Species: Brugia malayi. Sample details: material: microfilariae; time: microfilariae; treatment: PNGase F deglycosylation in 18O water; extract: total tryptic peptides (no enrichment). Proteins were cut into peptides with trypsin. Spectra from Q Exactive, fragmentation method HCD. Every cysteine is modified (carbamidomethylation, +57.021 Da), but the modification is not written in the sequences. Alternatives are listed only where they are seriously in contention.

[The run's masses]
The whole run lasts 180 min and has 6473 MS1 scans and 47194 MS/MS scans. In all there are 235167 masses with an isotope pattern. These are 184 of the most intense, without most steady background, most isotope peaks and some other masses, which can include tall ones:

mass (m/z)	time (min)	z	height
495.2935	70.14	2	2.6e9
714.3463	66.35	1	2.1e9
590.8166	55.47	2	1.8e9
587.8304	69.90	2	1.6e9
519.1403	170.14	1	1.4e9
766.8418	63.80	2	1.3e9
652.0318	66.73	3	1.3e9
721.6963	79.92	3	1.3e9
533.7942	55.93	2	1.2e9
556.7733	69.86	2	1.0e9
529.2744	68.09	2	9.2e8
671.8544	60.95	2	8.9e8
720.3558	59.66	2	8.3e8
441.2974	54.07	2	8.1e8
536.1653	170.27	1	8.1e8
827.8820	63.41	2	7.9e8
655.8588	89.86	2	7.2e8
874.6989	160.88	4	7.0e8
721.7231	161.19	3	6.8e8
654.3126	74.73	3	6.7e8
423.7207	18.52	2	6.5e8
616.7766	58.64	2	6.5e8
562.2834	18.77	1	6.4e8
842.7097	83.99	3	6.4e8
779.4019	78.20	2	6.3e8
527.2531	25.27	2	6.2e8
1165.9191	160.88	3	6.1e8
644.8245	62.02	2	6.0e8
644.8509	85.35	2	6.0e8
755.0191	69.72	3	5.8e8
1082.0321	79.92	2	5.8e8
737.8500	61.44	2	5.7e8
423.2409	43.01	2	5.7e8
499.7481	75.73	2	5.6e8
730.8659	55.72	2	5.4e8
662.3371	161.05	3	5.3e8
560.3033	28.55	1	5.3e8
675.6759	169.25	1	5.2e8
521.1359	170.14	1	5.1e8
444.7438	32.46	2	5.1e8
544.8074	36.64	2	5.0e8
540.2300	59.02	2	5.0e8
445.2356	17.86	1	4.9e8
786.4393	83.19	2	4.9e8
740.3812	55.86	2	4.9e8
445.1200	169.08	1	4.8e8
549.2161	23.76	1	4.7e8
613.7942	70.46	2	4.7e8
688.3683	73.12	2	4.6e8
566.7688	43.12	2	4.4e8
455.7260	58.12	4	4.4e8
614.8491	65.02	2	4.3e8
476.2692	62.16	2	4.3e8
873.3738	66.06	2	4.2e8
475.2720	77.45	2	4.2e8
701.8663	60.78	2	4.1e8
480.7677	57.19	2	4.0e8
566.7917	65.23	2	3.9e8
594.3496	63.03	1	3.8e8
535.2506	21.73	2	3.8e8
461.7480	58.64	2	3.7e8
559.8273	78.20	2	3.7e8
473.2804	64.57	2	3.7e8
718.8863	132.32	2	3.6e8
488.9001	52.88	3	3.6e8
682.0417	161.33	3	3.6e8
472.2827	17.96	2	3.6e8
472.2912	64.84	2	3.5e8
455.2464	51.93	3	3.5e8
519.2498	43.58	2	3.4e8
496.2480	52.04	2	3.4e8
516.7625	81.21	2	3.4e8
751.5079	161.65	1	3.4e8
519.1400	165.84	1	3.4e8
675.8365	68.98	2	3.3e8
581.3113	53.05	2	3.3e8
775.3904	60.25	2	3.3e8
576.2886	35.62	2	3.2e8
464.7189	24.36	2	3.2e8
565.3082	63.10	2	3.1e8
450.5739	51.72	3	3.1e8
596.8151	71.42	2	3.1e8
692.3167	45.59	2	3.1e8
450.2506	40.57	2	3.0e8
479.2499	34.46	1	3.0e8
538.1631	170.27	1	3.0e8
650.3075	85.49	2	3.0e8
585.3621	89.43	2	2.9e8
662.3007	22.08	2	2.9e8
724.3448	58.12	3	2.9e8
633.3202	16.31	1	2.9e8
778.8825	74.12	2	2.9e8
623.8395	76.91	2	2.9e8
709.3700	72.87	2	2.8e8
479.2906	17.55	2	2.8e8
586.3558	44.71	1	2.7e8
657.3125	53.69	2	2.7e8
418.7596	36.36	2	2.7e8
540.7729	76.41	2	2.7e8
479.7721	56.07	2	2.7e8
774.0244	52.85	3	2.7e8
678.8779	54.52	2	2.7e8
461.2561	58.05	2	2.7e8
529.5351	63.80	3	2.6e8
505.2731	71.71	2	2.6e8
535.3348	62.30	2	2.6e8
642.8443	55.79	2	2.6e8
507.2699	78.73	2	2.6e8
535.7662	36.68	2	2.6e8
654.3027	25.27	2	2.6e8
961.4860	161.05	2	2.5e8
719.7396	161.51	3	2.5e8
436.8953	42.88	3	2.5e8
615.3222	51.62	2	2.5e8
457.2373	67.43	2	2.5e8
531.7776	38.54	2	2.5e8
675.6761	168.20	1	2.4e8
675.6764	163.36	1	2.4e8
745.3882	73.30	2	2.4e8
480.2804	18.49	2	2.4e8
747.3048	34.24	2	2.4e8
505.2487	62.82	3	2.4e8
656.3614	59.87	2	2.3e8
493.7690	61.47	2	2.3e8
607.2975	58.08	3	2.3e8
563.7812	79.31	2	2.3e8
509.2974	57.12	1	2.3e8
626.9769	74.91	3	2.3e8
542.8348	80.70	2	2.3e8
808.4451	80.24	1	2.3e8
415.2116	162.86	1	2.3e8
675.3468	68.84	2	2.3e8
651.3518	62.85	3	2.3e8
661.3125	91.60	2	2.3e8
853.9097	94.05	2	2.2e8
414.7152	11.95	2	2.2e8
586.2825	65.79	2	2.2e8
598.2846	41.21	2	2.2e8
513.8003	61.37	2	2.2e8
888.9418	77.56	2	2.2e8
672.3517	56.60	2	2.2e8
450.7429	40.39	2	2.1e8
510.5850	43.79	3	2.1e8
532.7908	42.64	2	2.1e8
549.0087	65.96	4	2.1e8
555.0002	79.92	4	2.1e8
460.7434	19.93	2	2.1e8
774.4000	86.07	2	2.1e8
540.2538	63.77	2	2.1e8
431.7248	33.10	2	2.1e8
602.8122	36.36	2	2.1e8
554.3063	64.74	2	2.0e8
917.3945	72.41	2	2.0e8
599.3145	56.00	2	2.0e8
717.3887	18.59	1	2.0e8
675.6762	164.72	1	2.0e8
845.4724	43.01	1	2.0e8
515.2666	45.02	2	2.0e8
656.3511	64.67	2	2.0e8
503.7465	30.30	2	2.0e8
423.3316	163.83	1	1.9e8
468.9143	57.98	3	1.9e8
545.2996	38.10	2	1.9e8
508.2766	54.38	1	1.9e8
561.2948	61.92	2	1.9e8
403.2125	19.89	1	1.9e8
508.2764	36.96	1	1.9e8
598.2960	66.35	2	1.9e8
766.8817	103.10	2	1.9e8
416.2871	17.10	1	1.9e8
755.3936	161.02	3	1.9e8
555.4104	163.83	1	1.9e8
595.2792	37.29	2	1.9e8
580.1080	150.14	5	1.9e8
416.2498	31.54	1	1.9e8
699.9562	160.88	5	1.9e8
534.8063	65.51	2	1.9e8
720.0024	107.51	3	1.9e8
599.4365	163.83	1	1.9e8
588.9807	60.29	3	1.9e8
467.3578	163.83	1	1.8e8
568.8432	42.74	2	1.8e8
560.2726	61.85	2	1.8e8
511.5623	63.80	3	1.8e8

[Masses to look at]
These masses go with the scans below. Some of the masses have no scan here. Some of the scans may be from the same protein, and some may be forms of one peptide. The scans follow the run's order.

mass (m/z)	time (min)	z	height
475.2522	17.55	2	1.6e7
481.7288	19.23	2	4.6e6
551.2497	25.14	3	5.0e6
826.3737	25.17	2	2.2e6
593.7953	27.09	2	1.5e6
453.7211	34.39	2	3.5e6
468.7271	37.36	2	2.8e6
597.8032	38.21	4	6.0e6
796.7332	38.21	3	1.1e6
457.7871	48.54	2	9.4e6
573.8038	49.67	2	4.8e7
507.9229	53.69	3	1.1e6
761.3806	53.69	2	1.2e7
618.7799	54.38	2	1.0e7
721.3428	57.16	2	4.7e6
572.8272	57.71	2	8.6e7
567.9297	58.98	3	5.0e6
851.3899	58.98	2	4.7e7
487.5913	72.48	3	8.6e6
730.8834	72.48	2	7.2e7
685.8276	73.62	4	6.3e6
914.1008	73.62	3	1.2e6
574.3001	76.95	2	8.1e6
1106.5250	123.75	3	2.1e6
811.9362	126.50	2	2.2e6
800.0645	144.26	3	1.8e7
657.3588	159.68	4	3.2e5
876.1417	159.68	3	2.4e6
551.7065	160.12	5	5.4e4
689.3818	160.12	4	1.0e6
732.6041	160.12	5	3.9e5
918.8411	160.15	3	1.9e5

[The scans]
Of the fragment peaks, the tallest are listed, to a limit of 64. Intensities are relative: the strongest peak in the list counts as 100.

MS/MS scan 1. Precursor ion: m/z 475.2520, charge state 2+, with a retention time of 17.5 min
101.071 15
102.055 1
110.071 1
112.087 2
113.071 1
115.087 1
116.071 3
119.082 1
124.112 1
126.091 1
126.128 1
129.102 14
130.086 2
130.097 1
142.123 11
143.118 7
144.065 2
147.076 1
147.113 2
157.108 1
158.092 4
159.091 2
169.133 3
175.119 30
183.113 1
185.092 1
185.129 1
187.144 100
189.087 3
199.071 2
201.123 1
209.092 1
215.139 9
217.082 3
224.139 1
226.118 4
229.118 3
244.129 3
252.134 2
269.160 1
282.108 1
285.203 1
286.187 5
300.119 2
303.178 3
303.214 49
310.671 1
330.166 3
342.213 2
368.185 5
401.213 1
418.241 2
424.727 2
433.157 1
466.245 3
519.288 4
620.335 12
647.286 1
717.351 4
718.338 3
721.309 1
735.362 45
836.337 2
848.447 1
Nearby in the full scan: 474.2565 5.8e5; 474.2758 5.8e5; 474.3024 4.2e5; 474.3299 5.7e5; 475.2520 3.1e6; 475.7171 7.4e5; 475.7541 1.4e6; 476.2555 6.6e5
Plausible peptides:
#1 TIDTTDKR: 99%
Protein: BMA-ATTF-2, isoform c (Bma-attf-2, A0A1P6BX45)
Ions assigned:
112.087  immonium R-NH3
157.108  y_1-H2O+
158.092  y_1-NH3+
175.119  y_1+
187.144  a_2+
189.087  internal DT-CO
199.071  internal DT-H2O
201.123  internal ID-CO
215.139  b_2+
217.082  internal DT
229.118  internal ID
244.129  internal DK
285.203  y_2-H2O+
286.187  y_2-NH3+
303.214  y_2+
310.671  y_5++
330.166  b_3+
368.185  y_6++
401.213  y_3-NH3+
418.241  y_3+
424.727  y_7++
433.157  internal DTTD
466.245  precursor-H2O++
519.288  y_4+
620.335  y_5+
647.286  b_6+
717.351  y_6-H2O+
718.338  y_6-NH3+
735.362  y_6+
848.447  y_7+

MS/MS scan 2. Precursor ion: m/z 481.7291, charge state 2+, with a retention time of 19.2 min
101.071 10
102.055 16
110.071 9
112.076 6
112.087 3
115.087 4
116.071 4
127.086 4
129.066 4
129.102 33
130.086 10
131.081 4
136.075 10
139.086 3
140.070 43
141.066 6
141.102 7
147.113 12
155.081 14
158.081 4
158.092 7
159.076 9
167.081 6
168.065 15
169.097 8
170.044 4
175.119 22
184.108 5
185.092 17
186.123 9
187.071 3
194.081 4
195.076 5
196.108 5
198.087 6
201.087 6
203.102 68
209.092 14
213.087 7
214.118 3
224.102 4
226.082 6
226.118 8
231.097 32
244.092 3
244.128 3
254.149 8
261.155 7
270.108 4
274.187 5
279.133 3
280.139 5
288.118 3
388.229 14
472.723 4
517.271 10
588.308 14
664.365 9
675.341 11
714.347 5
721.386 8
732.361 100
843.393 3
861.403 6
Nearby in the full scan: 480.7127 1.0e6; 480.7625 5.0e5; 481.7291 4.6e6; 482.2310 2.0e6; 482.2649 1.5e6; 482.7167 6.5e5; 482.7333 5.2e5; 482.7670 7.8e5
Plausible peptides:
#1 TEGSAENVR: 99%
Protein: BMA-ATTF-2, isoform c (Bma-attf-2, A0A1P6BX45)
Ions assigned:
102.055  immonium E
112.087  immonium R-NH3
131.081  internal SA-CO
141.066  internal SA-H2O
158.092  y_1-NH3+
159.076  internal SA
175.119  y_1+
186.123  internal NV-CO
187.071  internal EG
201.087  internal AE
203.102  a_2+
213.087  b_2-H2O+
214.118  internal NV
226.082  internal EN-H2O
231.097  b_2+
244.092  internal EN
270.108  b_3-H2O+
274.187  y_2+
288.118  b_3+
388.229  y_3+
472.723  precursor-H2O++
517.271  y_4+
588.308  y_5+
675.341  y_6+
714.347  y_7-H2O+
732.361  y_7+
843.393  y_8-H2O+
861.403  y_8+

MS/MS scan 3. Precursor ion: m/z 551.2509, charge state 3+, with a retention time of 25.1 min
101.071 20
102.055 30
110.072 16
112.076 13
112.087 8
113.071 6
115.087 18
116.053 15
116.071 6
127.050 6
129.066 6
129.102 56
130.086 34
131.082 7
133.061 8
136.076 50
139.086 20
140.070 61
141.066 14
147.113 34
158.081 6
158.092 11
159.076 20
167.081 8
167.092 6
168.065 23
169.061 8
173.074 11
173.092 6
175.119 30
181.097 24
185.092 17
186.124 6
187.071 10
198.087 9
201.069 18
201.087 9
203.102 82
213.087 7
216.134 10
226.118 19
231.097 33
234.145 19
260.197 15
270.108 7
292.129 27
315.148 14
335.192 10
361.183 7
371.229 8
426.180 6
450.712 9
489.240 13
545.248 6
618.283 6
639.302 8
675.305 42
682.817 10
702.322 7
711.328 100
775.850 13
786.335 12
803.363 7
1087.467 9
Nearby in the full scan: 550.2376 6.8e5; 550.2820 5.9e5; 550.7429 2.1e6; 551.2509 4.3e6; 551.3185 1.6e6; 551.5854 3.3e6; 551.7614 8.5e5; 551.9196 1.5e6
Plausible peptides:
#1 TEGSAENVRDEETSK: 99%
Protein: BMA-ATTF-2, isoform c (Bma-attf-2, A0A1P6BX45)
Ions assigned:
102.055  immonium E
112.087  immonium R-NH3
129.102  y_1-H2O+
130.086  y_1-NH3+
147.113  y_1+
203.102  a_2+
213.087  b_2-H2O+
216.134  y_2-H2O+
231.097  b_2+
234.145  y_2+
270.108  b_3-H2O+
335.192  y_3+
545.248  precursor-H2O+++
639.302  y_11++
682.817  y_12++
702.322  y_13-H2O++
711.328  y_13++
775.850  y_14++

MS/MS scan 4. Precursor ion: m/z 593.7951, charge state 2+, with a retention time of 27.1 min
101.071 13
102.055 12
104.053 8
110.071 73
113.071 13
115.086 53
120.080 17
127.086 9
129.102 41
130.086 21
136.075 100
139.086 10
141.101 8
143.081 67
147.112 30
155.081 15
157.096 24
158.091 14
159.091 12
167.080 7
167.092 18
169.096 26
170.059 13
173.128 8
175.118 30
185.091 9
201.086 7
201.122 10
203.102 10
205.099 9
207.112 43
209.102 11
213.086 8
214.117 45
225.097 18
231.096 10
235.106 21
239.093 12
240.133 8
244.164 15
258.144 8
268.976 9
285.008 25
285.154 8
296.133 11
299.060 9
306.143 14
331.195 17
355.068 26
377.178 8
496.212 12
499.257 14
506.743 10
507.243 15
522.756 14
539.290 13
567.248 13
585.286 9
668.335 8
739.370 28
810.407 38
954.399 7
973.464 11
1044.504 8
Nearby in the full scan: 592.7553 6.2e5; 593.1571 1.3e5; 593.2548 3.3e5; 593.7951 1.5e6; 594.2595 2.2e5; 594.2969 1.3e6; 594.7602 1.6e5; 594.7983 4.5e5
Plausible peptides:
#1 AAAYAAEAHSPK: 99%
Protein: BMA-ATTF-2, isoform c (Bma-attf-2, A0A1P6BX45)
Ions assigned:
102.055  immonium E
110.071  immonium H
115.086  a_2+
129.102  y_1-H2O+
130.086  y_1-NH3+
136.075  immonium Y
143.081  b_2+
147.112  y_1+
157.096  internal SP-CO
167.080  internal SP-H2O
185.091  internal SP
201.086  internal AE
207.112  internal AY-CO
209.102  internal AH
214.117  b_3+
225.097  internal HS
235.106  internal AY
244.164  y_2+
296.133  internal AHS
306.143  internal AAY
331.195  y_3+
377.178  b_4+
522.756  y_10++
539.290  y_5+
668.335  y_6+
739.370  y_7+
810.407  y_8+
973.464  y_9+
1044.504  y_10+

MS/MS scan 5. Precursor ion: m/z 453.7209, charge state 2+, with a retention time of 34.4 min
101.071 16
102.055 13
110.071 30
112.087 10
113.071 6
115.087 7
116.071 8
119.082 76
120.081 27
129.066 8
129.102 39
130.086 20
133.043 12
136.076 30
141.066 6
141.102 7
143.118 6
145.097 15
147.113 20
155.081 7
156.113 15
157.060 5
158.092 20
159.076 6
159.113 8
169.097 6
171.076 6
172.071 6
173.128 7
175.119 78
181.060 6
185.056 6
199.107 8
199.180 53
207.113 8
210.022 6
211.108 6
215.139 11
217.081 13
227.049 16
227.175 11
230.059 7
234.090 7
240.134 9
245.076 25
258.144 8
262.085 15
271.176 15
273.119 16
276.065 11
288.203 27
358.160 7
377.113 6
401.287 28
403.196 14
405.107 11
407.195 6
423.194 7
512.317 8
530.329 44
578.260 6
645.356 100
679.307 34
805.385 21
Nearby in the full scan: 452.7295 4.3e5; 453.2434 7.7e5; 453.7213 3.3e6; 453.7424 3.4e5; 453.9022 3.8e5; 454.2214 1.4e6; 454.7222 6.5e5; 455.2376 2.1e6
Plausible peptides:
#1 TCDEIIR: 99%
Protein: Cytosol aminopeptidase domain-containing protein (Bma-lap-2, A0A4E9FSX9)
Ions assigned:
102.055  immonium E
112.087  immonium R-NH3
133.043  immonium C(cam)
158.092  y_1-NH3+
175.119  y_1+
234.090  a_2+
262.085  b_2+
271.176  y_2-NH3+
288.203  y_2+
358.160  internal DEI
377.113  b_3+
401.287  y_3+
403.196  y_6++
405.107  internal CDE
512.317  y_4-H2O+
530.329  y_4+
645.356  y_5+
805.385  y_6+

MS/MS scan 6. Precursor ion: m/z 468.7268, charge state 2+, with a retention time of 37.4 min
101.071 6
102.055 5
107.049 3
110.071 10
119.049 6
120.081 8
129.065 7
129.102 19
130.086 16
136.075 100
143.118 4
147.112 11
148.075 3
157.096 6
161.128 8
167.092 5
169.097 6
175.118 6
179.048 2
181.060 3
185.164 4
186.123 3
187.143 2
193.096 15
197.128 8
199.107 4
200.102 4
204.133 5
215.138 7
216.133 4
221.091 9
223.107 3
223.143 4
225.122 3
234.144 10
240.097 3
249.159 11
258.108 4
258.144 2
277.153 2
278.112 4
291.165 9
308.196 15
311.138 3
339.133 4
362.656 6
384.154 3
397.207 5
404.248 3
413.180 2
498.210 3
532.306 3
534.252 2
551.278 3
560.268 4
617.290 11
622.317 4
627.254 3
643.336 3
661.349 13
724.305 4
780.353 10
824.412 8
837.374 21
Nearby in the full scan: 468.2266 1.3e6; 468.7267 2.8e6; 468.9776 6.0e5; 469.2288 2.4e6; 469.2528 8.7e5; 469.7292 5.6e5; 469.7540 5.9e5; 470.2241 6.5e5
Plausible peptides:
#1 VGYGYYSK: 99%
Protein: Cytochrome c oxidase subunit 1 (cox1, Q8HN53)
Ions assigned:
129.102  a_2+
130.086  y_1-NH3+
136.075  immonium Y
147.112  y_1+
157.096  b_2+
193.096  internal GY-CO
216.133  y_2-H2O+
221.091  internal GY
234.144  y_2+
278.112  internal GYG
384.154  internal YGY
397.207  y_3+
560.268  y_4+
617.290  y_5+
780.353  y_6+
837.374  y_7+

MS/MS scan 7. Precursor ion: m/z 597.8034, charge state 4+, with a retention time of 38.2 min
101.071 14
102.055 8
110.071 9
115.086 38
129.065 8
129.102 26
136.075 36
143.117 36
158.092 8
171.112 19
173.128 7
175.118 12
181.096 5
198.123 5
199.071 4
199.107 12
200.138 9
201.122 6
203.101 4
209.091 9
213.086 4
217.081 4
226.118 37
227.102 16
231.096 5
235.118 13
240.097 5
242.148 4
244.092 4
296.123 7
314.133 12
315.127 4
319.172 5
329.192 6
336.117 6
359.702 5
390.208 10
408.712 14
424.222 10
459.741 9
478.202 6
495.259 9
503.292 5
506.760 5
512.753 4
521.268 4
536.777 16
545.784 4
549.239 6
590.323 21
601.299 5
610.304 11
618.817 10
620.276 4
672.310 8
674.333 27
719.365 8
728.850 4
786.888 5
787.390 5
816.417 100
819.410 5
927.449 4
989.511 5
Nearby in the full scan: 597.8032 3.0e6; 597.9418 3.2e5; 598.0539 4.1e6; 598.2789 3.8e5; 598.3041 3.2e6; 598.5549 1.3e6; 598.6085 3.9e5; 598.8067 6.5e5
Plausible peptides:
#1 AVAKPHNEAATEQPQPESLASGR: 99%
Protein: BMA-ATTF-2, isoform c (Bma-attf-2, A0A1P6BX45)
Ions assigned:
101.071  immonium Q
102.055  immonium E
110.071  immonium H
143.117  a_2+
158.092  y_1-NH3+
171.112  b_2+
173.128  internal SL-CO
175.118  y_1+
198.123  internal QP-CO
199.071  internal ES-H2O
199.107  internal PE-CO
200.138  internal AK
201.122  internal SL
203.101  internal TE-CO
209.091  internal PE-H2O
213.086  internal TE-H2O
217.081  internal ES
226.118  internal QP
227.102  internal PE
231.096  internal TE
235.118  internal PH
242.148  b_3+
244.092  internal NE
296.123  internal PES-H2O
314.133  internal PES
315.127  internal NEA
319.172  y_3+
359.702  b_7++
390.208  y_4+
408.712  y_8++
424.222  b_8++
459.741  b_9++
478.202  internal PHNE
495.259  b_10++
503.292  y_5+
512.753  y_10-NH3++
521.268  y_10++
536.777  b_11-H2O++
545.784  b_11++
549.239  internal PHNEA
590.323  y_6+
601.299  b_12-H2O++
610.304  b_12++
620.276  internal PHNEAA
674.333  b_13++
719.365  y_7+
786.888  b_15++
787.390  b_15++ iso1
816.417  y_8+
927.449  y_9-NH3+
989.511  b_10+

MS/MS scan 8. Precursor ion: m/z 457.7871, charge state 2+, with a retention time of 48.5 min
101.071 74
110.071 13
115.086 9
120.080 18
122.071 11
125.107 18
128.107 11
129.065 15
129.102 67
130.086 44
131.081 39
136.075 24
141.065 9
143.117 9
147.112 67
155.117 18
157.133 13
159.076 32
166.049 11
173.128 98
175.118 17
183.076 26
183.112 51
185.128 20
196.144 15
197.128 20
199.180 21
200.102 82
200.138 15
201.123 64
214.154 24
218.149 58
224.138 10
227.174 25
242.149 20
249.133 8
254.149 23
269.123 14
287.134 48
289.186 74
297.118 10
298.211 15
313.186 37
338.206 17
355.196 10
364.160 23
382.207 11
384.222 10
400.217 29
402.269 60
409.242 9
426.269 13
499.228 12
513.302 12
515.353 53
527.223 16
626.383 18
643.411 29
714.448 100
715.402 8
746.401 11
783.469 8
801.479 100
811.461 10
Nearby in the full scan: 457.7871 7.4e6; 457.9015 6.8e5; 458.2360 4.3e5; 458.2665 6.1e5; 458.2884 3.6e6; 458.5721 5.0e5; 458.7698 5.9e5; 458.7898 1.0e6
Plausible peptides:
#1 LSAQILAAK: 99%
Protein: Cytosol aminopeptidase domain-containing protein (Bma-lap-2, A0A4E9FSX9)
Ions assigned:
101.071  immonium Q
129.102  y_1-H2O+
130.086  y_1-NH3+
131.081  internal SA-CO
141.065  internal SA-H2O
147.112  y_1+
157.133  internal LA-CO
159.076  internal SA
173.128  a_2+
183.112  b_2-H2O+
185.128  internal LA
199.180  internal IL-CO
200.102  internal AQ
200.138  y_2-H2O+
201.123  b_2+
214.154  internal QI-CO
218.149  y_2+
227.174  internal IL
242.149  internal QI
254.149  b_3-H2O+
269.123  internal SAQ-H2O
287.134  internal SAQ
289.186  y_3+
298.211  internal ILA
313.186  internal AQI
382.207  b_4-H2O+
400.217  b_4+
402.269  y_4+
426.269  internal AQIL
513.302  b_5+
515.353  y_5+
626.383  b_6+
643.411  y_6+
714.448  y_7+
783.469  y_8-H2O+
801.479  y_8+

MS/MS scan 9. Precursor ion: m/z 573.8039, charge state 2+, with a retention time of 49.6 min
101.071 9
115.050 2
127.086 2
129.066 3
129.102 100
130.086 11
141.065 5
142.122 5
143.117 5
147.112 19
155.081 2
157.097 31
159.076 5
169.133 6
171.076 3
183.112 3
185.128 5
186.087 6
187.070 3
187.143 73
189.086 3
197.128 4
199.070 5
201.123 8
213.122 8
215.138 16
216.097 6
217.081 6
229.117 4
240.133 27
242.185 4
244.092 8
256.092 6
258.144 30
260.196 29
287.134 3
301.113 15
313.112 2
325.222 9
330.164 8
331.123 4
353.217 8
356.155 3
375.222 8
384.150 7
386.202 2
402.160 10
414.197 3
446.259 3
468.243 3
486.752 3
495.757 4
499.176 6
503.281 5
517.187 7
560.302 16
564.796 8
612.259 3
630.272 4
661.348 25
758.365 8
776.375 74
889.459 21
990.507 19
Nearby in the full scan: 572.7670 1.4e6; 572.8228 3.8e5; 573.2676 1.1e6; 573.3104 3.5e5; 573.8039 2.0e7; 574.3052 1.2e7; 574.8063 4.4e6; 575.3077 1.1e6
Plausible peptides:
#1 GVTIDTGGADLK: 99%
Protein: Cytosol aminopeptidase domain-containing protein (Bma-lap-2, A0A4E9FSX9)
Ions assigned:
101.071  internal GA-CO
115.050  internal GG
129.066  internal GA
129.102  a_2+
130.086  y_1-NH3+
141.065  internal TG-H2O
147.112  y_1+
157.097  b_2+
159.076  internal TG
183.112  internal VT-H2O
186.087  internal GGA
187.070  internal AD
187.143  internal TI-CO
189.086  internal DT-CO
197.128  internal TI-H2O
199.070  internal DT-H2O
201.123  internal VT
215.138  internal TI
216.097  internal TGG
217.081  internal DT
229.117  internal ID
240.133  b_3-H2O+
242.185  y_2-H2O+
244.092  internal GAD
258.144  b_3+
260.196  y_2+
287.134  internal TGGA
301.113  internal GGAD
330.164  internal TID
331.123  internal DTGG
353.217  b_4-H2O+
375.222  y_3+
446.259  y_4+
468.243  b_5-H2O+
486.752  y_10-H2O++
495.757  y_10++
503.281  y_5+
560.302  y_6+
564.796  precursor-H2O++
661.348  y_7+
758.365  y_8-H2O+
776.375  y_8+
889.459  y_9+
990.507  y_10+

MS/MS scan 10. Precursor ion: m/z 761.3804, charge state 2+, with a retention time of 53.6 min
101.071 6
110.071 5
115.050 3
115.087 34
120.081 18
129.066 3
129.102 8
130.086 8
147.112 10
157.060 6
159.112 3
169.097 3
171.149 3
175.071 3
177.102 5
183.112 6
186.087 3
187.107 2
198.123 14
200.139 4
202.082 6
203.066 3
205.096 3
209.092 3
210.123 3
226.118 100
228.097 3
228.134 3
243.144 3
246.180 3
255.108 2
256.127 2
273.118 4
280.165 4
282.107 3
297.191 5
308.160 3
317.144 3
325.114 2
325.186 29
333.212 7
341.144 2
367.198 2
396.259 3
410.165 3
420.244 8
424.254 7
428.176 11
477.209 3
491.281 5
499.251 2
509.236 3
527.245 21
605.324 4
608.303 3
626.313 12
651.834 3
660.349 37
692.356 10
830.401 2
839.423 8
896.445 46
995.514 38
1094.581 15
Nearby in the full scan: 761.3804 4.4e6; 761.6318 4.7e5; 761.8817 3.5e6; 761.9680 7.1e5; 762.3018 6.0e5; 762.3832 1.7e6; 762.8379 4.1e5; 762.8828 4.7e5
Plausible peptides:
#1 SDPQVVGFSNASSVK: 99%
Protein: BMA-ATTF-2, isoform c (Bma-attf-2, A0A1P6BX45)
Ions assigned:
101.071  immonium Q
120.081  immonium F
129.102  y_1-H2O+
130.086  y_1-NH3+
147.112  y_1+
159.112  internal SV-CO
169.097  internal SV-H2O
175.071  a_2+
177.102  internal GF-CO
186.087  internal NA
187.107  internal SV
198.123  internal PQ-CO
200.139  internal QV-CO
202.082  internal SN
203.066  b_2+
205.096  internal GF
226.118  internal PQ
228.134  internal QV
246.180  y_2+
255.108  internal SNA-H2O
273.118  internal SNA
282.107  b_3-H2O+
325.186  internal PQV
333.212  y_3+
341.144  internal DPQ
410.165  b_4-H2O+
420.244  y_4+
424.254  internal PQVV
428.176  b_4+
491.281  y_5+
499.251  a_5+
509.236  b_5-H2O+
527.245  b_5+
605.324  y_6+
608.303  b_6-H2O+
626.313  b_6+
651.834  y_13-NH3++
660.349  y_13++
692.356  y_7+
830.401  b_8+
839.423  y_8+
896.445  y_9+
995.514  y_10+
1094.581  y_11+

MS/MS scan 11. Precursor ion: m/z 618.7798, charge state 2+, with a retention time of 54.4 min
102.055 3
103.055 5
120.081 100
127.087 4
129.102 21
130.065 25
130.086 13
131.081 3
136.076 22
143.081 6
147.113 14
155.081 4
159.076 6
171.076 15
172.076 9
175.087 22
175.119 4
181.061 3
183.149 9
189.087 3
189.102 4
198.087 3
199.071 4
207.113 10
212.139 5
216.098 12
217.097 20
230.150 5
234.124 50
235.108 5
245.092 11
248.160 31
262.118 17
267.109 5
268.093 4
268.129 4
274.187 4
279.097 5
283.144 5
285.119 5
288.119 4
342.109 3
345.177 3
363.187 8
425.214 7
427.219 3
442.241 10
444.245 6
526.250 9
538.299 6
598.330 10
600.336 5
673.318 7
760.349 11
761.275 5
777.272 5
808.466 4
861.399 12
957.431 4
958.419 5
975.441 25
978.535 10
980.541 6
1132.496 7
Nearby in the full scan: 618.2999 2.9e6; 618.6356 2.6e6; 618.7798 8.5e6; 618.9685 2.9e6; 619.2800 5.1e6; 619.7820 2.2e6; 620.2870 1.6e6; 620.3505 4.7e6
Plausible peptides:
#1 NFNTSFYDTK: 99%
Protein: Cytochrome c oxidase subunit 1 (cox1, Q8HN53)
Ions assigned:
120.081  immonium F
129.102  y_1-H2O+
130.086  y_1-NH3+
136.076  immonium Y
147.113  y_1+
171.076  internal TS-H2O
189.087  internal TS
198.087  internal NT-H2O
207.113  internal SF-CO
216.098  internal NT
217.097  internal SF-H2O
230.150  y_2-H2O+
234.124  a_2+
235.108  internal SF
245.092  b_2-NH3+
248.160  y_2+
262.118  b_2+
279.097  internal YD
345.177  y_3-H2O+
363.187  y_3+
526.250  y_4+
673.318  y_5+
760.349  y_6+
861.399  y_7+
957.431  y_8-H2O+
958.419  y_8-NH3+
975.441  y_8+

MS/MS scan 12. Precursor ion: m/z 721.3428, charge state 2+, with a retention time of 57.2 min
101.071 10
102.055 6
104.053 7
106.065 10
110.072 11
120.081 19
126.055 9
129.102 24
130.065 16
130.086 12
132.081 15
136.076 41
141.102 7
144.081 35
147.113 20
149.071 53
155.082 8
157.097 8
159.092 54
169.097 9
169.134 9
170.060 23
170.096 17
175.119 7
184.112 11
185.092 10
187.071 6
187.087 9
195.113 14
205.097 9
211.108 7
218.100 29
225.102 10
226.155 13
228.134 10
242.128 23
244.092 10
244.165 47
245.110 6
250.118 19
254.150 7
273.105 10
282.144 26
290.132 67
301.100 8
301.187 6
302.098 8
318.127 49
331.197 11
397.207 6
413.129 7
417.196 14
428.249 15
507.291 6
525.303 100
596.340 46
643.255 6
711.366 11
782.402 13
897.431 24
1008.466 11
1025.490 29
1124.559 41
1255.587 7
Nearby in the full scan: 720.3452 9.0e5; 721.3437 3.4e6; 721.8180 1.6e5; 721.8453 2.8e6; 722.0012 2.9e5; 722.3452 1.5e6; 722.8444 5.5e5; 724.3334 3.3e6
Plausible peptides:
#1 WMVQDADAPPSPK: 99%
Protein: BMA-ATTF-2, isoform c (Bma-attf-2, A0A1P6BX45)
Ions assigned:
101.071  immonium Q
104.053  immonium M
129.102  y_1-H2O+
130.086  y_1-NH3+
141.102  internal AP-CO
147.113  y_1+
157.097  internal PS-CO
159.092  immonium W
169.097  internal AP
185.092  internal PS
187.071  internal DA
195.113  internal PP
226.155  y_2-H2O+
228.134  internal VQ
244.092  internal QD
244.165  y_2+
282.144  internal PPS
290.132  a_2+
302.098  internal DAD
318.127  b_2+
331.197  y_3+
417.196  b_3+
428.249  y_4+
507.291  y_5-H2O+
525.303  y_5+
596.340  y_6+
643.255  b_5-NH3+
711.366  y_7+
782.402  y_8+
897.431  y_9+
1008.466  y_10-NH3+
1025.490  y_10+
1124.559  y_11+
1255.587  y_12+

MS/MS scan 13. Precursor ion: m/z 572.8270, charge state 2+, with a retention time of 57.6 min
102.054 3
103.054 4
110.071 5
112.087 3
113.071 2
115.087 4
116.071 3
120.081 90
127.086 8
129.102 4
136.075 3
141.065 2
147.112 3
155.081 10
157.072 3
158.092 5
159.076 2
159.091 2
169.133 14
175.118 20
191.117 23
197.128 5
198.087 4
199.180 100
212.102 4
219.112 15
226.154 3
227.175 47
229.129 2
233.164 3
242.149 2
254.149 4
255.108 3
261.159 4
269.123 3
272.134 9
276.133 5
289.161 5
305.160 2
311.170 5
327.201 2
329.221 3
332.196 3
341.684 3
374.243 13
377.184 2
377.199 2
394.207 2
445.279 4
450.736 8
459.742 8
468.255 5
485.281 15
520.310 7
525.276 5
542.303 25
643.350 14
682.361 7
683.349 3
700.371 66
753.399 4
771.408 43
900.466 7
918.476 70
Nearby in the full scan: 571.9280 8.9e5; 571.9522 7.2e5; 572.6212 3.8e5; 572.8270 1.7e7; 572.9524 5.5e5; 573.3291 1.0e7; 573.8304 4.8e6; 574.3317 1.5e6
Plausible peptides:
#1 LIFAGTGPVNR: 99%
Protein: Cytosol aminopeptidase domain-containing protein (Bma-lap-2, A0A4E9FSX9)
Ions assigned:
112.087  immonium R-NH3
120.081  immonium F
127.086  internal GP-CO
141.065  internal GT-H2O
155.081  internal GP
158.092  y_1-NH3+
159.076  internal GT
169.133  internal PV-CO
175.118  y_1+
191.117  internal FA-CO
197.128  internal PV
199.180  a_2+
219.112  internal FA
227.175  b_2+
233.164  internal IF-CO
254.149  internal GPV
261.159  internal IF
272.134  y_2-NH3+
276.133  internal FAG
289.161  y_2+
311.170  internal PVN
332.196  internal IFA
341.684  y_7-H2O++
374.243  b_3+
377.199  y_8-H2O++
445.279  b_4+
450.736  y_9-H2O++
459.742  y_9++
468.255  y_4-NH3+
485.281  y_4+
525.276  y_5-NH3+
542.303  y_5+
643.350  y_6+
682.361  y_7-H2O+
683.349  y_7-NH3+
700.371  y_7+
753.399  y_8-H2O+
771.408  y_8+
900.466  y_9-H2O+
918.476  y_9+

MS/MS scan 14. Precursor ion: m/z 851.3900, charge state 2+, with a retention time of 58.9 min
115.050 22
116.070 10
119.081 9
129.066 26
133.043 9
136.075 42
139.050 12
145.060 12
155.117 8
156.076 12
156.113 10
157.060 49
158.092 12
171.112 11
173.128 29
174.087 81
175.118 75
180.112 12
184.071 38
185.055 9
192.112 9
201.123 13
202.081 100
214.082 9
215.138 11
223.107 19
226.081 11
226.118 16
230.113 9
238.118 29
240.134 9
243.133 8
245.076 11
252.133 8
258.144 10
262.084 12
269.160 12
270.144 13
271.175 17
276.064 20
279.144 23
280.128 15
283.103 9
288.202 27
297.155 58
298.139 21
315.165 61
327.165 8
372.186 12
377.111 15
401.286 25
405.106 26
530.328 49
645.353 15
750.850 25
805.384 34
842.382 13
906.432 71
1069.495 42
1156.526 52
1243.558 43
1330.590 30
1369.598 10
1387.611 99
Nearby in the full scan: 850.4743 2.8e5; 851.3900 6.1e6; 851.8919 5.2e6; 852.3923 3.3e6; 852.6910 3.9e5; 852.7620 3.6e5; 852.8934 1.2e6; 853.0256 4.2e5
Relative to scan 5, the neutral mass is about 795.34 Da heavier. Recurring here: scan 5's y_1+, y_2+, y_3+, y_4+, y_5+ and y_6+.
Plausible peptides:
#1 NSIGSSSYTCDEIIR: 99%
Protein: Cytosol aminopeptidase domain-containing protein (Bma-lap-2, A0A4E9FSX9)
Ions assigned:
133.043  immonium C(cam)
136.075  immonium Y
145.060  internal GS
158.092  y_1-NH3+
171.112  internal IG
173.128  internal SI-CO
174.087  a_2+
175.118  y_1+
184.071  b_2-H2O+
185.055  b_2-NH3+
201.123  internal SI
202.081  b_2+
215.138  internal EI-CO
240.134  internal SIG-H2O
243.133  internal EI
245.076  internal DE
258.144  internal SIG
262.084  internal TC
271.175  y_2-NH3+
276.064  internal CD
288.202  y_2+
297.155  b_3-H2O+
298.139  b_3-NH3+
315.165  b_3+
372.186  b_4+
377.111  internal TCD
401.286  y_3+
405.106  internal CDE
530.328  y_4+
645.353  y_5+
750.850  y_13++
805.384  y_6+
842.382  precursor-H2O++
906.432  y_7+
1069.495  y_8+
1156.526  y_9+
1243.558  y_10+
1330.590  y_11+
1369.598  y_12-H2O+
1387.611  y_12+

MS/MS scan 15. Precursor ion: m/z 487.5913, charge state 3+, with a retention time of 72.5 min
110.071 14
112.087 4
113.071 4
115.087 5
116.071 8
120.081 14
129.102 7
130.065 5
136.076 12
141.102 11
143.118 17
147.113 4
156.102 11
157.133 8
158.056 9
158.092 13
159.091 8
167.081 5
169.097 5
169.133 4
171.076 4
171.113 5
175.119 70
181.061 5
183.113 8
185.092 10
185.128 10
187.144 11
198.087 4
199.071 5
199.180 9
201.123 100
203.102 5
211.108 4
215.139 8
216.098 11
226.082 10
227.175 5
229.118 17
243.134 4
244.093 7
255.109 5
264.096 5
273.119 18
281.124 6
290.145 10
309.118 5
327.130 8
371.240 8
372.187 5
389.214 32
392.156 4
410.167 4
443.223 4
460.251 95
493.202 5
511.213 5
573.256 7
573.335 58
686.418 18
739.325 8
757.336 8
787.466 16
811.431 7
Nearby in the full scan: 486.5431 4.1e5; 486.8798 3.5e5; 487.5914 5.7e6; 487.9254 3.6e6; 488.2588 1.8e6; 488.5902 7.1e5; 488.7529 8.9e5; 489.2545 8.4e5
Plausible peptides:
#1 DIENTTTLIAVDR: 99%
Protein: Cytosol aminopeptidase domain-containing protein (Bma-lap-2, A0A4E9FSX9)
Ions assigned:
112.087  immonium R-NH3
143.118  internal AV-CO
157.133  internal IA-CO
158.092  y_1-NH3+
171.113  internal AV
175.119  y_1+
185.092  internal TT-H2O
185.128  internal IA
187.144  internal TL-CO
198.087  internal NT-H2O
199.180  internal LI-CO
201.123  a_2+
203.102  internal TT
211.108  b_2-H2O+
215.139  internal TL
216.098  internal NT
226.082  internal EN-H2O
227.175  internal LI
229.118  b_2+
243.134  internal IE
244.093  internal EN
273.119  y_2-NH3+
290.145  y_2+
372.187  y_3-NH3+
389.214  y_3+
443.223  y_4-NH3+
460.251  y_4+
573.256  b_5+
573.335  y_5+
686.418  y_6+
757.336  b_7-H2O+
787.466  y_7+

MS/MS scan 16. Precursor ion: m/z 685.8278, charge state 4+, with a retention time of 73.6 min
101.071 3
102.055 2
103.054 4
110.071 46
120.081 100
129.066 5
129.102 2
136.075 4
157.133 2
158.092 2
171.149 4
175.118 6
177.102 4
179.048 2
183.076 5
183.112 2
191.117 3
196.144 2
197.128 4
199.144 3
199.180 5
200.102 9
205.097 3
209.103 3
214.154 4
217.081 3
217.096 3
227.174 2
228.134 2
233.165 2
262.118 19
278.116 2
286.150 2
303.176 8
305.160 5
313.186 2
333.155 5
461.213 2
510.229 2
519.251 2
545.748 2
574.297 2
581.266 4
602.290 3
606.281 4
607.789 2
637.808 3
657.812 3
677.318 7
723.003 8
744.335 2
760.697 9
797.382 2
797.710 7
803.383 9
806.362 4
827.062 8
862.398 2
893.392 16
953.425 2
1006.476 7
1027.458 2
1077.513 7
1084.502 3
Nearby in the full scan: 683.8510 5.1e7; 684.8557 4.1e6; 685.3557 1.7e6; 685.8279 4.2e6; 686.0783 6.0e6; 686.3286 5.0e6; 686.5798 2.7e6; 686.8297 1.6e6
Plausible peptides:
#1 GGFAQILNSEHGDSLHAISEASSEQR: 99%
Protein: BMA-ATTF-2, isoform c (Bma-attf-2, A0A1P6BX45)
Ions assigned:
101.071  immonium Q
102.055  immonium E
110.071  immonium H
120.081  immonium F
158.092  y_1-NH3+
175.118  y_1+
177.102  internal GF-CO
199.180  internal IL-CO
200.102  internal AQ
205.097  internal GF
209.103  internal HA
217.081  internal SE
227.174  internal IL
228.134  internal LN
262.118  b_3+
286.150  y_2-NH3+
303.176  y_2+
305.160  a_4+
313.186  internal AQI
333.155  b_4+
461.213  b_5+
519.251  y_4+
574.297  b_6+
606.281  y_5+
607.789  y_11++
677.318  y_6+
723.003  y_20+++
760.697  y_21+++
803.383  y_22+++
806.362  y_7+
827.062  y_23+++
862.398  y_16++
893.392  y_8+
1006.476  y_9+
1027.458  y_19++
1077.513  y_10+

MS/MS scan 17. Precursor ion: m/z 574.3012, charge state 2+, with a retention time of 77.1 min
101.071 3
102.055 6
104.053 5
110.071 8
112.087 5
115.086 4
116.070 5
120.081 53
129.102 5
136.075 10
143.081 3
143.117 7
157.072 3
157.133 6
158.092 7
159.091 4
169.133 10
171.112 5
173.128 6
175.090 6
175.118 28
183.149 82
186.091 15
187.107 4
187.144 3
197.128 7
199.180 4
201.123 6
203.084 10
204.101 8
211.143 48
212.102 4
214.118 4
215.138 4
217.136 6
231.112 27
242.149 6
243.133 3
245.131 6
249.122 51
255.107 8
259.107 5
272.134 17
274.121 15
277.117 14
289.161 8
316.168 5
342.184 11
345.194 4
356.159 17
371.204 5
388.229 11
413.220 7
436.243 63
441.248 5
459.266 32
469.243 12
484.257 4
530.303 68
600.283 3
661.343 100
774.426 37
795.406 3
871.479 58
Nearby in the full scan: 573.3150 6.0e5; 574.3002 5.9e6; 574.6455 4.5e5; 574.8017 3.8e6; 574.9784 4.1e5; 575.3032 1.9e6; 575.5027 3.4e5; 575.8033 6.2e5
Plausible peptides:
#1 EFPLMAAVNR: 99%
Protein: Cytosol aminopeptidase domain-containing protein (Bma-lap-2, A0A4E9FSX9)
Ions assigned:
102.055  a_1+
104.053  immonium M
112.087  immonium R-NH3
115.086  internal AA-CO
120.081  immonium F
143.081  internal AA
143.117  internal AV-CO
158.092  y_1-NH3+
171.112  internal AV
175.090  internal MA-CO
175.118  y_1+
183.149  internal PL-CO
203.084  internal MA
211.143  internal PL
214.118  internal VN
217.136  internal LM-CO
242.149  internal AAV
245.131  internal LM
249.122  a_2+
259.107  b_2-H2O+
272.134  y_2-NH3+
274.121  internal MAA
277.117  b_2+
289.161  y_2+
316.168  internal LMA
342.184  internal PLM
356.159  b_3-H2O+
371.204  y_3-NH3+
388.229  y_3+
413.220  internal PLMA
436.243  y_8++
459.266  y_4+
469.243  b_4-H2O+
484.257  internal PLMAA
530.303  y_5+
600.283  b_5-H2O+
661.343  y_6+
774.426  y_7+
871.479  y_8+

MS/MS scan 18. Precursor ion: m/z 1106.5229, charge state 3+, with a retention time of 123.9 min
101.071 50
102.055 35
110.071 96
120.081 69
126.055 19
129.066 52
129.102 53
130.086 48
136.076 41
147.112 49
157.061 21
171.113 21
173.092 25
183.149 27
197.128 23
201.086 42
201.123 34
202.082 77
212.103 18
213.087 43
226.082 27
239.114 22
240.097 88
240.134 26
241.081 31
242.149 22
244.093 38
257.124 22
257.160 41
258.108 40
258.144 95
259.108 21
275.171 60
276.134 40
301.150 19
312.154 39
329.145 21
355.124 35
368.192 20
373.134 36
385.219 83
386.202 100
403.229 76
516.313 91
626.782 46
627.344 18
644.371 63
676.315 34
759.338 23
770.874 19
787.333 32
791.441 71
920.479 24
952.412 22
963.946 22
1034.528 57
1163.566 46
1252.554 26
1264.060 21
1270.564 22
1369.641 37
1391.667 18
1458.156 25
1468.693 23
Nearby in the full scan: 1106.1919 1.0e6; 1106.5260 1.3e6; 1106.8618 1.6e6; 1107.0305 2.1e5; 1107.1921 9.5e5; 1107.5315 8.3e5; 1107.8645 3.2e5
Plausible peptides:
#1 SNVDYAHPDVATVVAEQEDLENEFQLQQK via the M+1 peak: 50%
#2 SNVDYAHPDVATVVAEQ(deam)EDLENEFQLQQK: 35%
Protein: BMA-ATTF-2, isoform c (Bma-attf-2, A0A1P6BX45)
Ions assigned, assuming the first:
101.071  immonium Q
102.055  immonium E
110.071  immonium H
120.081  immonium F
129.102  y_1-H2O+
130.086  y_1-NH3+
136.076  immonium Y
147.112  y_1+
171.113  internal VA
173.092  internal AT
201.086  internal AE
201.123  internal TV
202.082  b_2+
213.087  internal PD
226.082  internal EN-H2O
240.097  internal EQ-H2O
242.149  internal QL
244.093  internal EN
257.124  internal QQ
257.160  y_2-H2O+
258.108  internal EQ
258.144  y_2-NH3+
275.171  y_2+
276.134  internal FQ
301.150  b_3+
312.154  internal PDV
329.145  internal NVD
355.124  internal QED-H2O
373.134  internal QED
385.219  y_3-H2O+
386.202  y_3-NH3+
403.229  y_3+
516.313  y_4+
626.782  b_12-H2O++
627.344  y_5-NH3+
644.371  y_5+
676.315  b_13-H2O++
759.338  a_7+
787.333  b_7+
791.441  y_6+
920.479  y_7+
1034.528  y_8+
1163.566  y_9+
1252.554  b_12-H2O+
1270.564  b_12+
1369.641  b_13+
1391.667  y_11+
1468.693  b_14+

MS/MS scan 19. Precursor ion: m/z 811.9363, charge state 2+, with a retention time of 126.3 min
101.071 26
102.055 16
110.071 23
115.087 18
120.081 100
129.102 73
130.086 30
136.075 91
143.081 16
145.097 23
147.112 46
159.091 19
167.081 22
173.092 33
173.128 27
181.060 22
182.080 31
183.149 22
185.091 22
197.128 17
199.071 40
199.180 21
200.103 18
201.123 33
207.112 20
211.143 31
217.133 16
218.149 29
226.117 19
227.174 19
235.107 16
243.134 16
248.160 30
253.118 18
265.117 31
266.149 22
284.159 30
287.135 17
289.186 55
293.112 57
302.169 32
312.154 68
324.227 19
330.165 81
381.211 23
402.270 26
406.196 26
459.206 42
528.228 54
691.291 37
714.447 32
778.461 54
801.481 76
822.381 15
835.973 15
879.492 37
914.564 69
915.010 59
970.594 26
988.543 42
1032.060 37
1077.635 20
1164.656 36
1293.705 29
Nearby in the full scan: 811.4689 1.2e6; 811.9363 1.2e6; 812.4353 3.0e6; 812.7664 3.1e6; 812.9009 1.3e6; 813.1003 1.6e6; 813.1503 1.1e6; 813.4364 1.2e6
Relative to scan 8, this peptide measures about 708.30 Da heavier. Recurring here: that scan's y_1+, y_2+, y_3+, y_4+, y_7+ and y_8+.
Plausible peptides:
#1 (ac)-SSIESYLSAQILAAK: 99%
Protein: Cytosol aminopeptidase domain-containing protein (Bma-lap-2, A0A4E9FSX9)
Ions assigned:
101.071  immonium Q
102.055  a_1+
115.087  internal AA-CO
129.102  y_1-H2O+
130.086  y_1-NH3+
136.075  immonium Y
143.081  internal AA
147.112  y_1+
199.071  b_2-H2O+
199.180  internal IL-CO
200.103  internal AQ
201.123  y_2-NH3+
218.149  y_2+
227.174  internal IL
243.134  internal IE
287.135  internal SAQ
289.186  y_3+
302.169  a_3+
312.154  b_3-H2O+
330.165  b_3+
402.270  y_4+
459.206  b_4+
528.228  b_5-H2O+
691.291  b_6-H2O+
714.447  y_7+
801.481  y_8+
822.381  b_7+
914.564  y_9+
1077.635  y_10+
1164.656  y_11+
1293.705  y_12+

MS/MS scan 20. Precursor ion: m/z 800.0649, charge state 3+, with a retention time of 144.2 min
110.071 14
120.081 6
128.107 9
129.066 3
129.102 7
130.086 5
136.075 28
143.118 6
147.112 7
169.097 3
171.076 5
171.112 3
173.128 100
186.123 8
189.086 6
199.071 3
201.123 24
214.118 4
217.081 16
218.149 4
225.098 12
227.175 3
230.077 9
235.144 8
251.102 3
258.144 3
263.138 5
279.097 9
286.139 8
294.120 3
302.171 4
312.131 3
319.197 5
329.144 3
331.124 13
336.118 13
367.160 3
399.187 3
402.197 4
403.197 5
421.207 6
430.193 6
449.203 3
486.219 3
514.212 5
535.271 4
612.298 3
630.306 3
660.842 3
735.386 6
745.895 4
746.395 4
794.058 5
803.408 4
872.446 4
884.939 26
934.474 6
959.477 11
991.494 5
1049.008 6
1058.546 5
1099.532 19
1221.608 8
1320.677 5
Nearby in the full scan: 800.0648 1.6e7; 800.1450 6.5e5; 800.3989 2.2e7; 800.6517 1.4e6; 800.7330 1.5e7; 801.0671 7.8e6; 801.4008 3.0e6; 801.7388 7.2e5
Plausible peptides:
#1 SITDNVYDGIVYVSHSLSETAK: 99%
Protein: Cytosol aminopeptidase domain-containing protein (Bma-lap-2, A0A4E9FSX9)
Ions assigned:
110.071  immonium H
129.102  y_1-H2O+
130.086  y_1-NH3+
136.075  immonium Y
143.118  internal GI-CO
147.112  y_1+
171.112  internal GI
173.128  a_2+
186.123  internal NV-CO
189.086  internal TD-CO
199.071  internal TD-H2O
201.123  b_2+
214.118  internal NV
217.081  internal TD
218.149  y_2+
225.098  internal SH
230.077  internal DN
235.144  internal VY-CO
251.102  internal YD-CO
263.138  internal VY
279.097  internal YD
286.139  internal DGI
294.120  internal SHS-H2O
302.171  b_3+
312.131  internal SHS
319.197  y_3+
329.144  internal DNV
331.124  internal TDN
336.118  internal YDG
399.187  b_4-H2O+
430.193  internal TDNV
449.203  internal YDGI
514.212  b_5-NH3+
535.271  y_5+
612.298  b_6-H2O+
630.306  b_6+
660.842  y_12++
735.386  y_7+
745.895  y_14++
746.395  y_14++ iso1
794.058  precursor-H2O+++
803.408  y_15++
872.446  y_8+
884.939  y_16++
934.474  y_17++
959.477  y_9+
991.494  y_18++
1049.008  y_19++
1058.546  y_10+
1099.532  y_20++
1221.608  y_11+
1320.677  y_12+

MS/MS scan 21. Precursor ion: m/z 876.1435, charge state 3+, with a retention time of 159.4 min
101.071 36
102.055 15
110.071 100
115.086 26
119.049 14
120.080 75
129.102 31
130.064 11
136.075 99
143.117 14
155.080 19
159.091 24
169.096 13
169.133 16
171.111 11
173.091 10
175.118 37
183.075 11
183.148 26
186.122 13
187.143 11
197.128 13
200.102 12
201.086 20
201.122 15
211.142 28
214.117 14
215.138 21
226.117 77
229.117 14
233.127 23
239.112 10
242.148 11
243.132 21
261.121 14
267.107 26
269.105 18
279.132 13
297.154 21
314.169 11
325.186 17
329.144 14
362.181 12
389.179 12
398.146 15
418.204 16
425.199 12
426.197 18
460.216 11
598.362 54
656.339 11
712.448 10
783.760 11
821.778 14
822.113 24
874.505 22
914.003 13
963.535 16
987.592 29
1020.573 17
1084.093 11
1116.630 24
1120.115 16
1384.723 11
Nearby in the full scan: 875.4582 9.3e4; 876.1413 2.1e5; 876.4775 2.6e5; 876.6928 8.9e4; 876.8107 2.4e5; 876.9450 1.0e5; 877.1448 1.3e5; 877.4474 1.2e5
Plausible peptides:
#1 YPQAELVSALGIMHELYIPLNVR: 90%
Protein: Cytosol aminopeptidase domain-containing protein (Bma-lap-2, A0A4E9FSX9)
Ions assigned:
101.071  immonium Q
102.055  immonium E
110.071  immonium H
136.075  immonium Y
175.118  y_1+
233.127  a_2+
242.148  internal ALG
261.121  b_2+
297.154  internal PQA
314.169  internal AEL
325.186  internal PLN
329.144  internal QAE
389.179  b_3+
398.146  internal MHE
426.197  internal PQAE
460.216  b_4+
598.362  y_5+
821.778  y_22+++
822.113  y_22+++ iso1
874.505  y_7+
987.592  y_8+
1084.093  y_19++
1116.630  y_9+
1384.723  y_11+

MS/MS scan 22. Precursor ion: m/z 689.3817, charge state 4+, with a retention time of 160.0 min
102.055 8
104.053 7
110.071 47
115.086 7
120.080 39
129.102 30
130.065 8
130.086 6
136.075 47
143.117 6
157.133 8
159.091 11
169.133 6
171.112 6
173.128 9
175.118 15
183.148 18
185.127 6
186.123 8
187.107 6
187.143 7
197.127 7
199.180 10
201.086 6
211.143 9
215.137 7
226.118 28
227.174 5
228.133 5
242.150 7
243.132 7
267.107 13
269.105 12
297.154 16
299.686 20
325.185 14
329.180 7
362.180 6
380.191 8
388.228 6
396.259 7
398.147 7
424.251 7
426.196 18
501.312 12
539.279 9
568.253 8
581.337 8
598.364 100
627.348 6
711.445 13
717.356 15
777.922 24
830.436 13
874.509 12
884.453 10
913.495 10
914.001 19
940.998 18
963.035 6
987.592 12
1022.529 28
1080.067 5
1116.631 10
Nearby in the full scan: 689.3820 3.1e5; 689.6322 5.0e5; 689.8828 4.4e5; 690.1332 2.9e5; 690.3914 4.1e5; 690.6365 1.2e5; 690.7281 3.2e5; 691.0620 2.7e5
Against scan 21, the neutral mass is about 128.09 Da heavier. Shared peaks include scan 21's y_1+, y_5+, y_7+, y_8+ and y_9+.
Plausible peptides:
#1 KYPQAELVSALGIMHELYIPLNVR: 99%
Protein: Cytosol aminopeptidase domain-containing protein (Bma-lap-2, A0A4E9FSX9)
Ions assigned:
102.055  immonium E
104.053  immonium M
110.071  immonium H
136.075  immonium Y
143.117  internal LG-CO
157.133  internal AL-CO
171.112  internal LG
175.118  y_1+
183.148  internal IP-CO
185.127  internal AL
187.107  internal VS
201.086  internal AE
211.143  internal IP
215.137  internal EL-CO
226.118  internal PQ
228.133  internal LN
242.150  internal ALG
243.132  internal EL
267.107  internal HE
269.105  internal MH
297.154  internal PQA
299.686  y_5++
325.185  internal PLN
329.180  internal SALG
362.180  internal HEL-H2O
380.191  internal HEL
388.228  y_3+
398.147  internal MHE
424.251  internal PLNV
426.196  internal PQAE
501.312  y_4+
539.279  internal PQAEL
581.337  y_5-NH3+
598.364  y_5+
627.348  y_10++
711.445  y_6+
717.356  b_6+
777.922  y_13++
830.436  b_7+
874.509  y_7+
884.453  b_16++
913.495  y_16++
914.001  y_16++ iso1
940.998  b_17++
963.035  y_17++
987.592  y_8+
1022.529  b_18++
1116.631  y_9+

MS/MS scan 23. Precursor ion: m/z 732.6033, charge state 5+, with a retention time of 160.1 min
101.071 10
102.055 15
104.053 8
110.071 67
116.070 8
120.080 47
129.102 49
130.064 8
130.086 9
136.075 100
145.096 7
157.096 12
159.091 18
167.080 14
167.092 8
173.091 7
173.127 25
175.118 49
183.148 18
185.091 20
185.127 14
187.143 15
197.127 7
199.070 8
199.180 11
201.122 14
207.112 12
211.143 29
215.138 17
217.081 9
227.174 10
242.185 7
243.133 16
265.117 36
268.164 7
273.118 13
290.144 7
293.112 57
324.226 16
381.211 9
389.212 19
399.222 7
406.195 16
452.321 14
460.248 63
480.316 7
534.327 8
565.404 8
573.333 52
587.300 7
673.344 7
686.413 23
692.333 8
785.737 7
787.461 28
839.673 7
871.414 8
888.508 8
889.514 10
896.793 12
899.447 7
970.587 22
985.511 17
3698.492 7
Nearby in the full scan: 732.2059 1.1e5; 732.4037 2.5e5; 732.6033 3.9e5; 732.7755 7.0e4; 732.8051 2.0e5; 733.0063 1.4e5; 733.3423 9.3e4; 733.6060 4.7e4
Plausible peptides:
#1 YEILKPLLPSITAYSEIHKDIENTTTLIAVDR via the M+2 peak: 90%
Protein: Cytosol aminopeptidase domain-containing protein (Bma-lap-2, A0A4E9FSX9)
Ions assigned:
102.055  immonium E
110.071  immonium H
136.075  immonium Y
145.096  internal TA-CO
157.096  internal PS-CO
167.080  internal PS-H2O
173.091  internal TA
173.127  internal SI-CO
175.118  y_1+
183.148  internal PL-CO
185.091  internal PS
185.127  internal IA
187.143  internal IT-CO
197.127  internal IT-H2O
199.070  internal SE-H2O
199.180  internal IL-CO
201.122  internal SI
211.143  internal PL
215.138  internal IT
217.081  internal SE
227.174  internal IL
242.185  internal LK
243.133  internal EI
265.117  a_2+
273.118  y_2-NH3+
290.144  y_2+
293.112  b_2+
324.226  internal PLL
389.212  y_3+
399.222  internal PSIT
406.195  b_3+
452.321  internal ILKP
460.248  y_4+
534.327  b_9++
573.333  y_5+
686.413  y_6+
787.461  y_7+
888.508  y_8+
889.514  y_8+ iso1
970.587  b_8+

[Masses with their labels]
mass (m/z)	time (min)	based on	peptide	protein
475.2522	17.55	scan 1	TIDTTDKR	Bma-attf-2
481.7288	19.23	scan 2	TEGSAENVR	Bma-attf-2
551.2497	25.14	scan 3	TEGSAENVRDEETSK	Bma-attf-2
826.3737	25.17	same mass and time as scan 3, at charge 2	TEGSAENVRDEETSK	Bma-attf-2
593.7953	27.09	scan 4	AAAYAAEAHSPK	Bma-attf-2
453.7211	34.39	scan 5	TCDEIIR	Bma-lap-2
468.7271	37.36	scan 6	VGYGYYSK	cox1
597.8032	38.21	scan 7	AVAKPHNEAATEQPQPESLASGR	Bma-attf-2
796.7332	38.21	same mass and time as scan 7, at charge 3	AVAKPHNEAATEQPQPESLASGR	Bma-attf-2
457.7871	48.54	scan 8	LSAQILAAK	Bma-lap-2
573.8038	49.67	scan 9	GVTIDTGGADLK	Bma-lap-2
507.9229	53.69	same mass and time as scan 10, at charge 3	SDPQVVGFSNASSVK	Bma-attf-2
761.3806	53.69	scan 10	SDPQVVGFSNASSVK	Bma-attf-2
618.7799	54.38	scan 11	NFNTSFYDTK	cox1
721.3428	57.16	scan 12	WMVQDADAPPSPK	Bma-attf-2
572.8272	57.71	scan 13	LIFAGTGPVNR	Bma-lap-2
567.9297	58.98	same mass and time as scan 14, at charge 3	NSIGSSSYTCDEIIR	Bma-lap-2
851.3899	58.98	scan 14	NSIGSSSYTCDEIIR	Bma-lap-2
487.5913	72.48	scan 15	DIENTTTLIAVDR	Bma-lap-2
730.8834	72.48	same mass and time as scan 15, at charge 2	DIENTTTLIAVDR	Bma-lap-2
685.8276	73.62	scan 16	GGFAQILNSEHGDSLHAISEASSEQR	Bma-attf-2
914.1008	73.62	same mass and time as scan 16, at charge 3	GGFAQILNSEHGDSLHAISEASSEQR	Bma-attf-2
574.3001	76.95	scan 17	EFPLMAAVNR	Bma-lap-2
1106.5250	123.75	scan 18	SNVDYAHPDVATVVAEQEDLENEFQLQQK via the M+1 peak (uncertain)	Bma-attf-2
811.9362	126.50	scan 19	(ac)-SSIESYLSAQILAAK	Bma-lap-2
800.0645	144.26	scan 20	SITDNVYDGIVYVSHSLSETAK	Bma-lap-2
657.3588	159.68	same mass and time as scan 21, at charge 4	YPQAELVSALGIMHELYIPLNVR	Bma-lap-2
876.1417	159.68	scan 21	YPQAELVSALGIMHELYIPLNVR	Bma-lap-2
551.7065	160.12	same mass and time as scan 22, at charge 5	KYPQAELVSALGIMHELYIPLNVR	Bma-lap-2
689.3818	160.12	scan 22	KYPQAELVSALGIMHELYIPLNVR	Bma-lap-2
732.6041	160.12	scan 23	YEILKPLLPSITAYSEIHKDIENTTTLIAVDR via the M+2 peak	Bma-lap-2
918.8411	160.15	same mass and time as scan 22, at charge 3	KYPQAELVSALGIMHELYIPLNVR	Bma-lap-2

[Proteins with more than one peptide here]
- Scans 1, 2, 3, 4, 7, 10, 12, 16 and 18: 9 peptides of BMA-ATTF-2, isoform c (Bma-attf-2, A0A1P6BX45). These scans cover residues 22-36, 53-93, 213-220, 232-244, 280-302, 309-337 and 446-457 of its 472 residues.
- Scans 5, 8, 9, 13, 14, 15, 17, 19, 20, 21, 22 and 23: 12 peptides of Cytosol aminopeptidase domain-containing protein (Bma-lap-2, A0A4E9FSX9). These scans cover residues 2-70, 78-88, 124-147, 212-221, 254-265 and 309-323 of its 510 residues.
- Scans 6 and 11: 2 peptides of Cytochrome c oxidase subunit 1 (cox1, Q8HN53). These scans cover residues 224-233 and 541-548 of its 548 residues.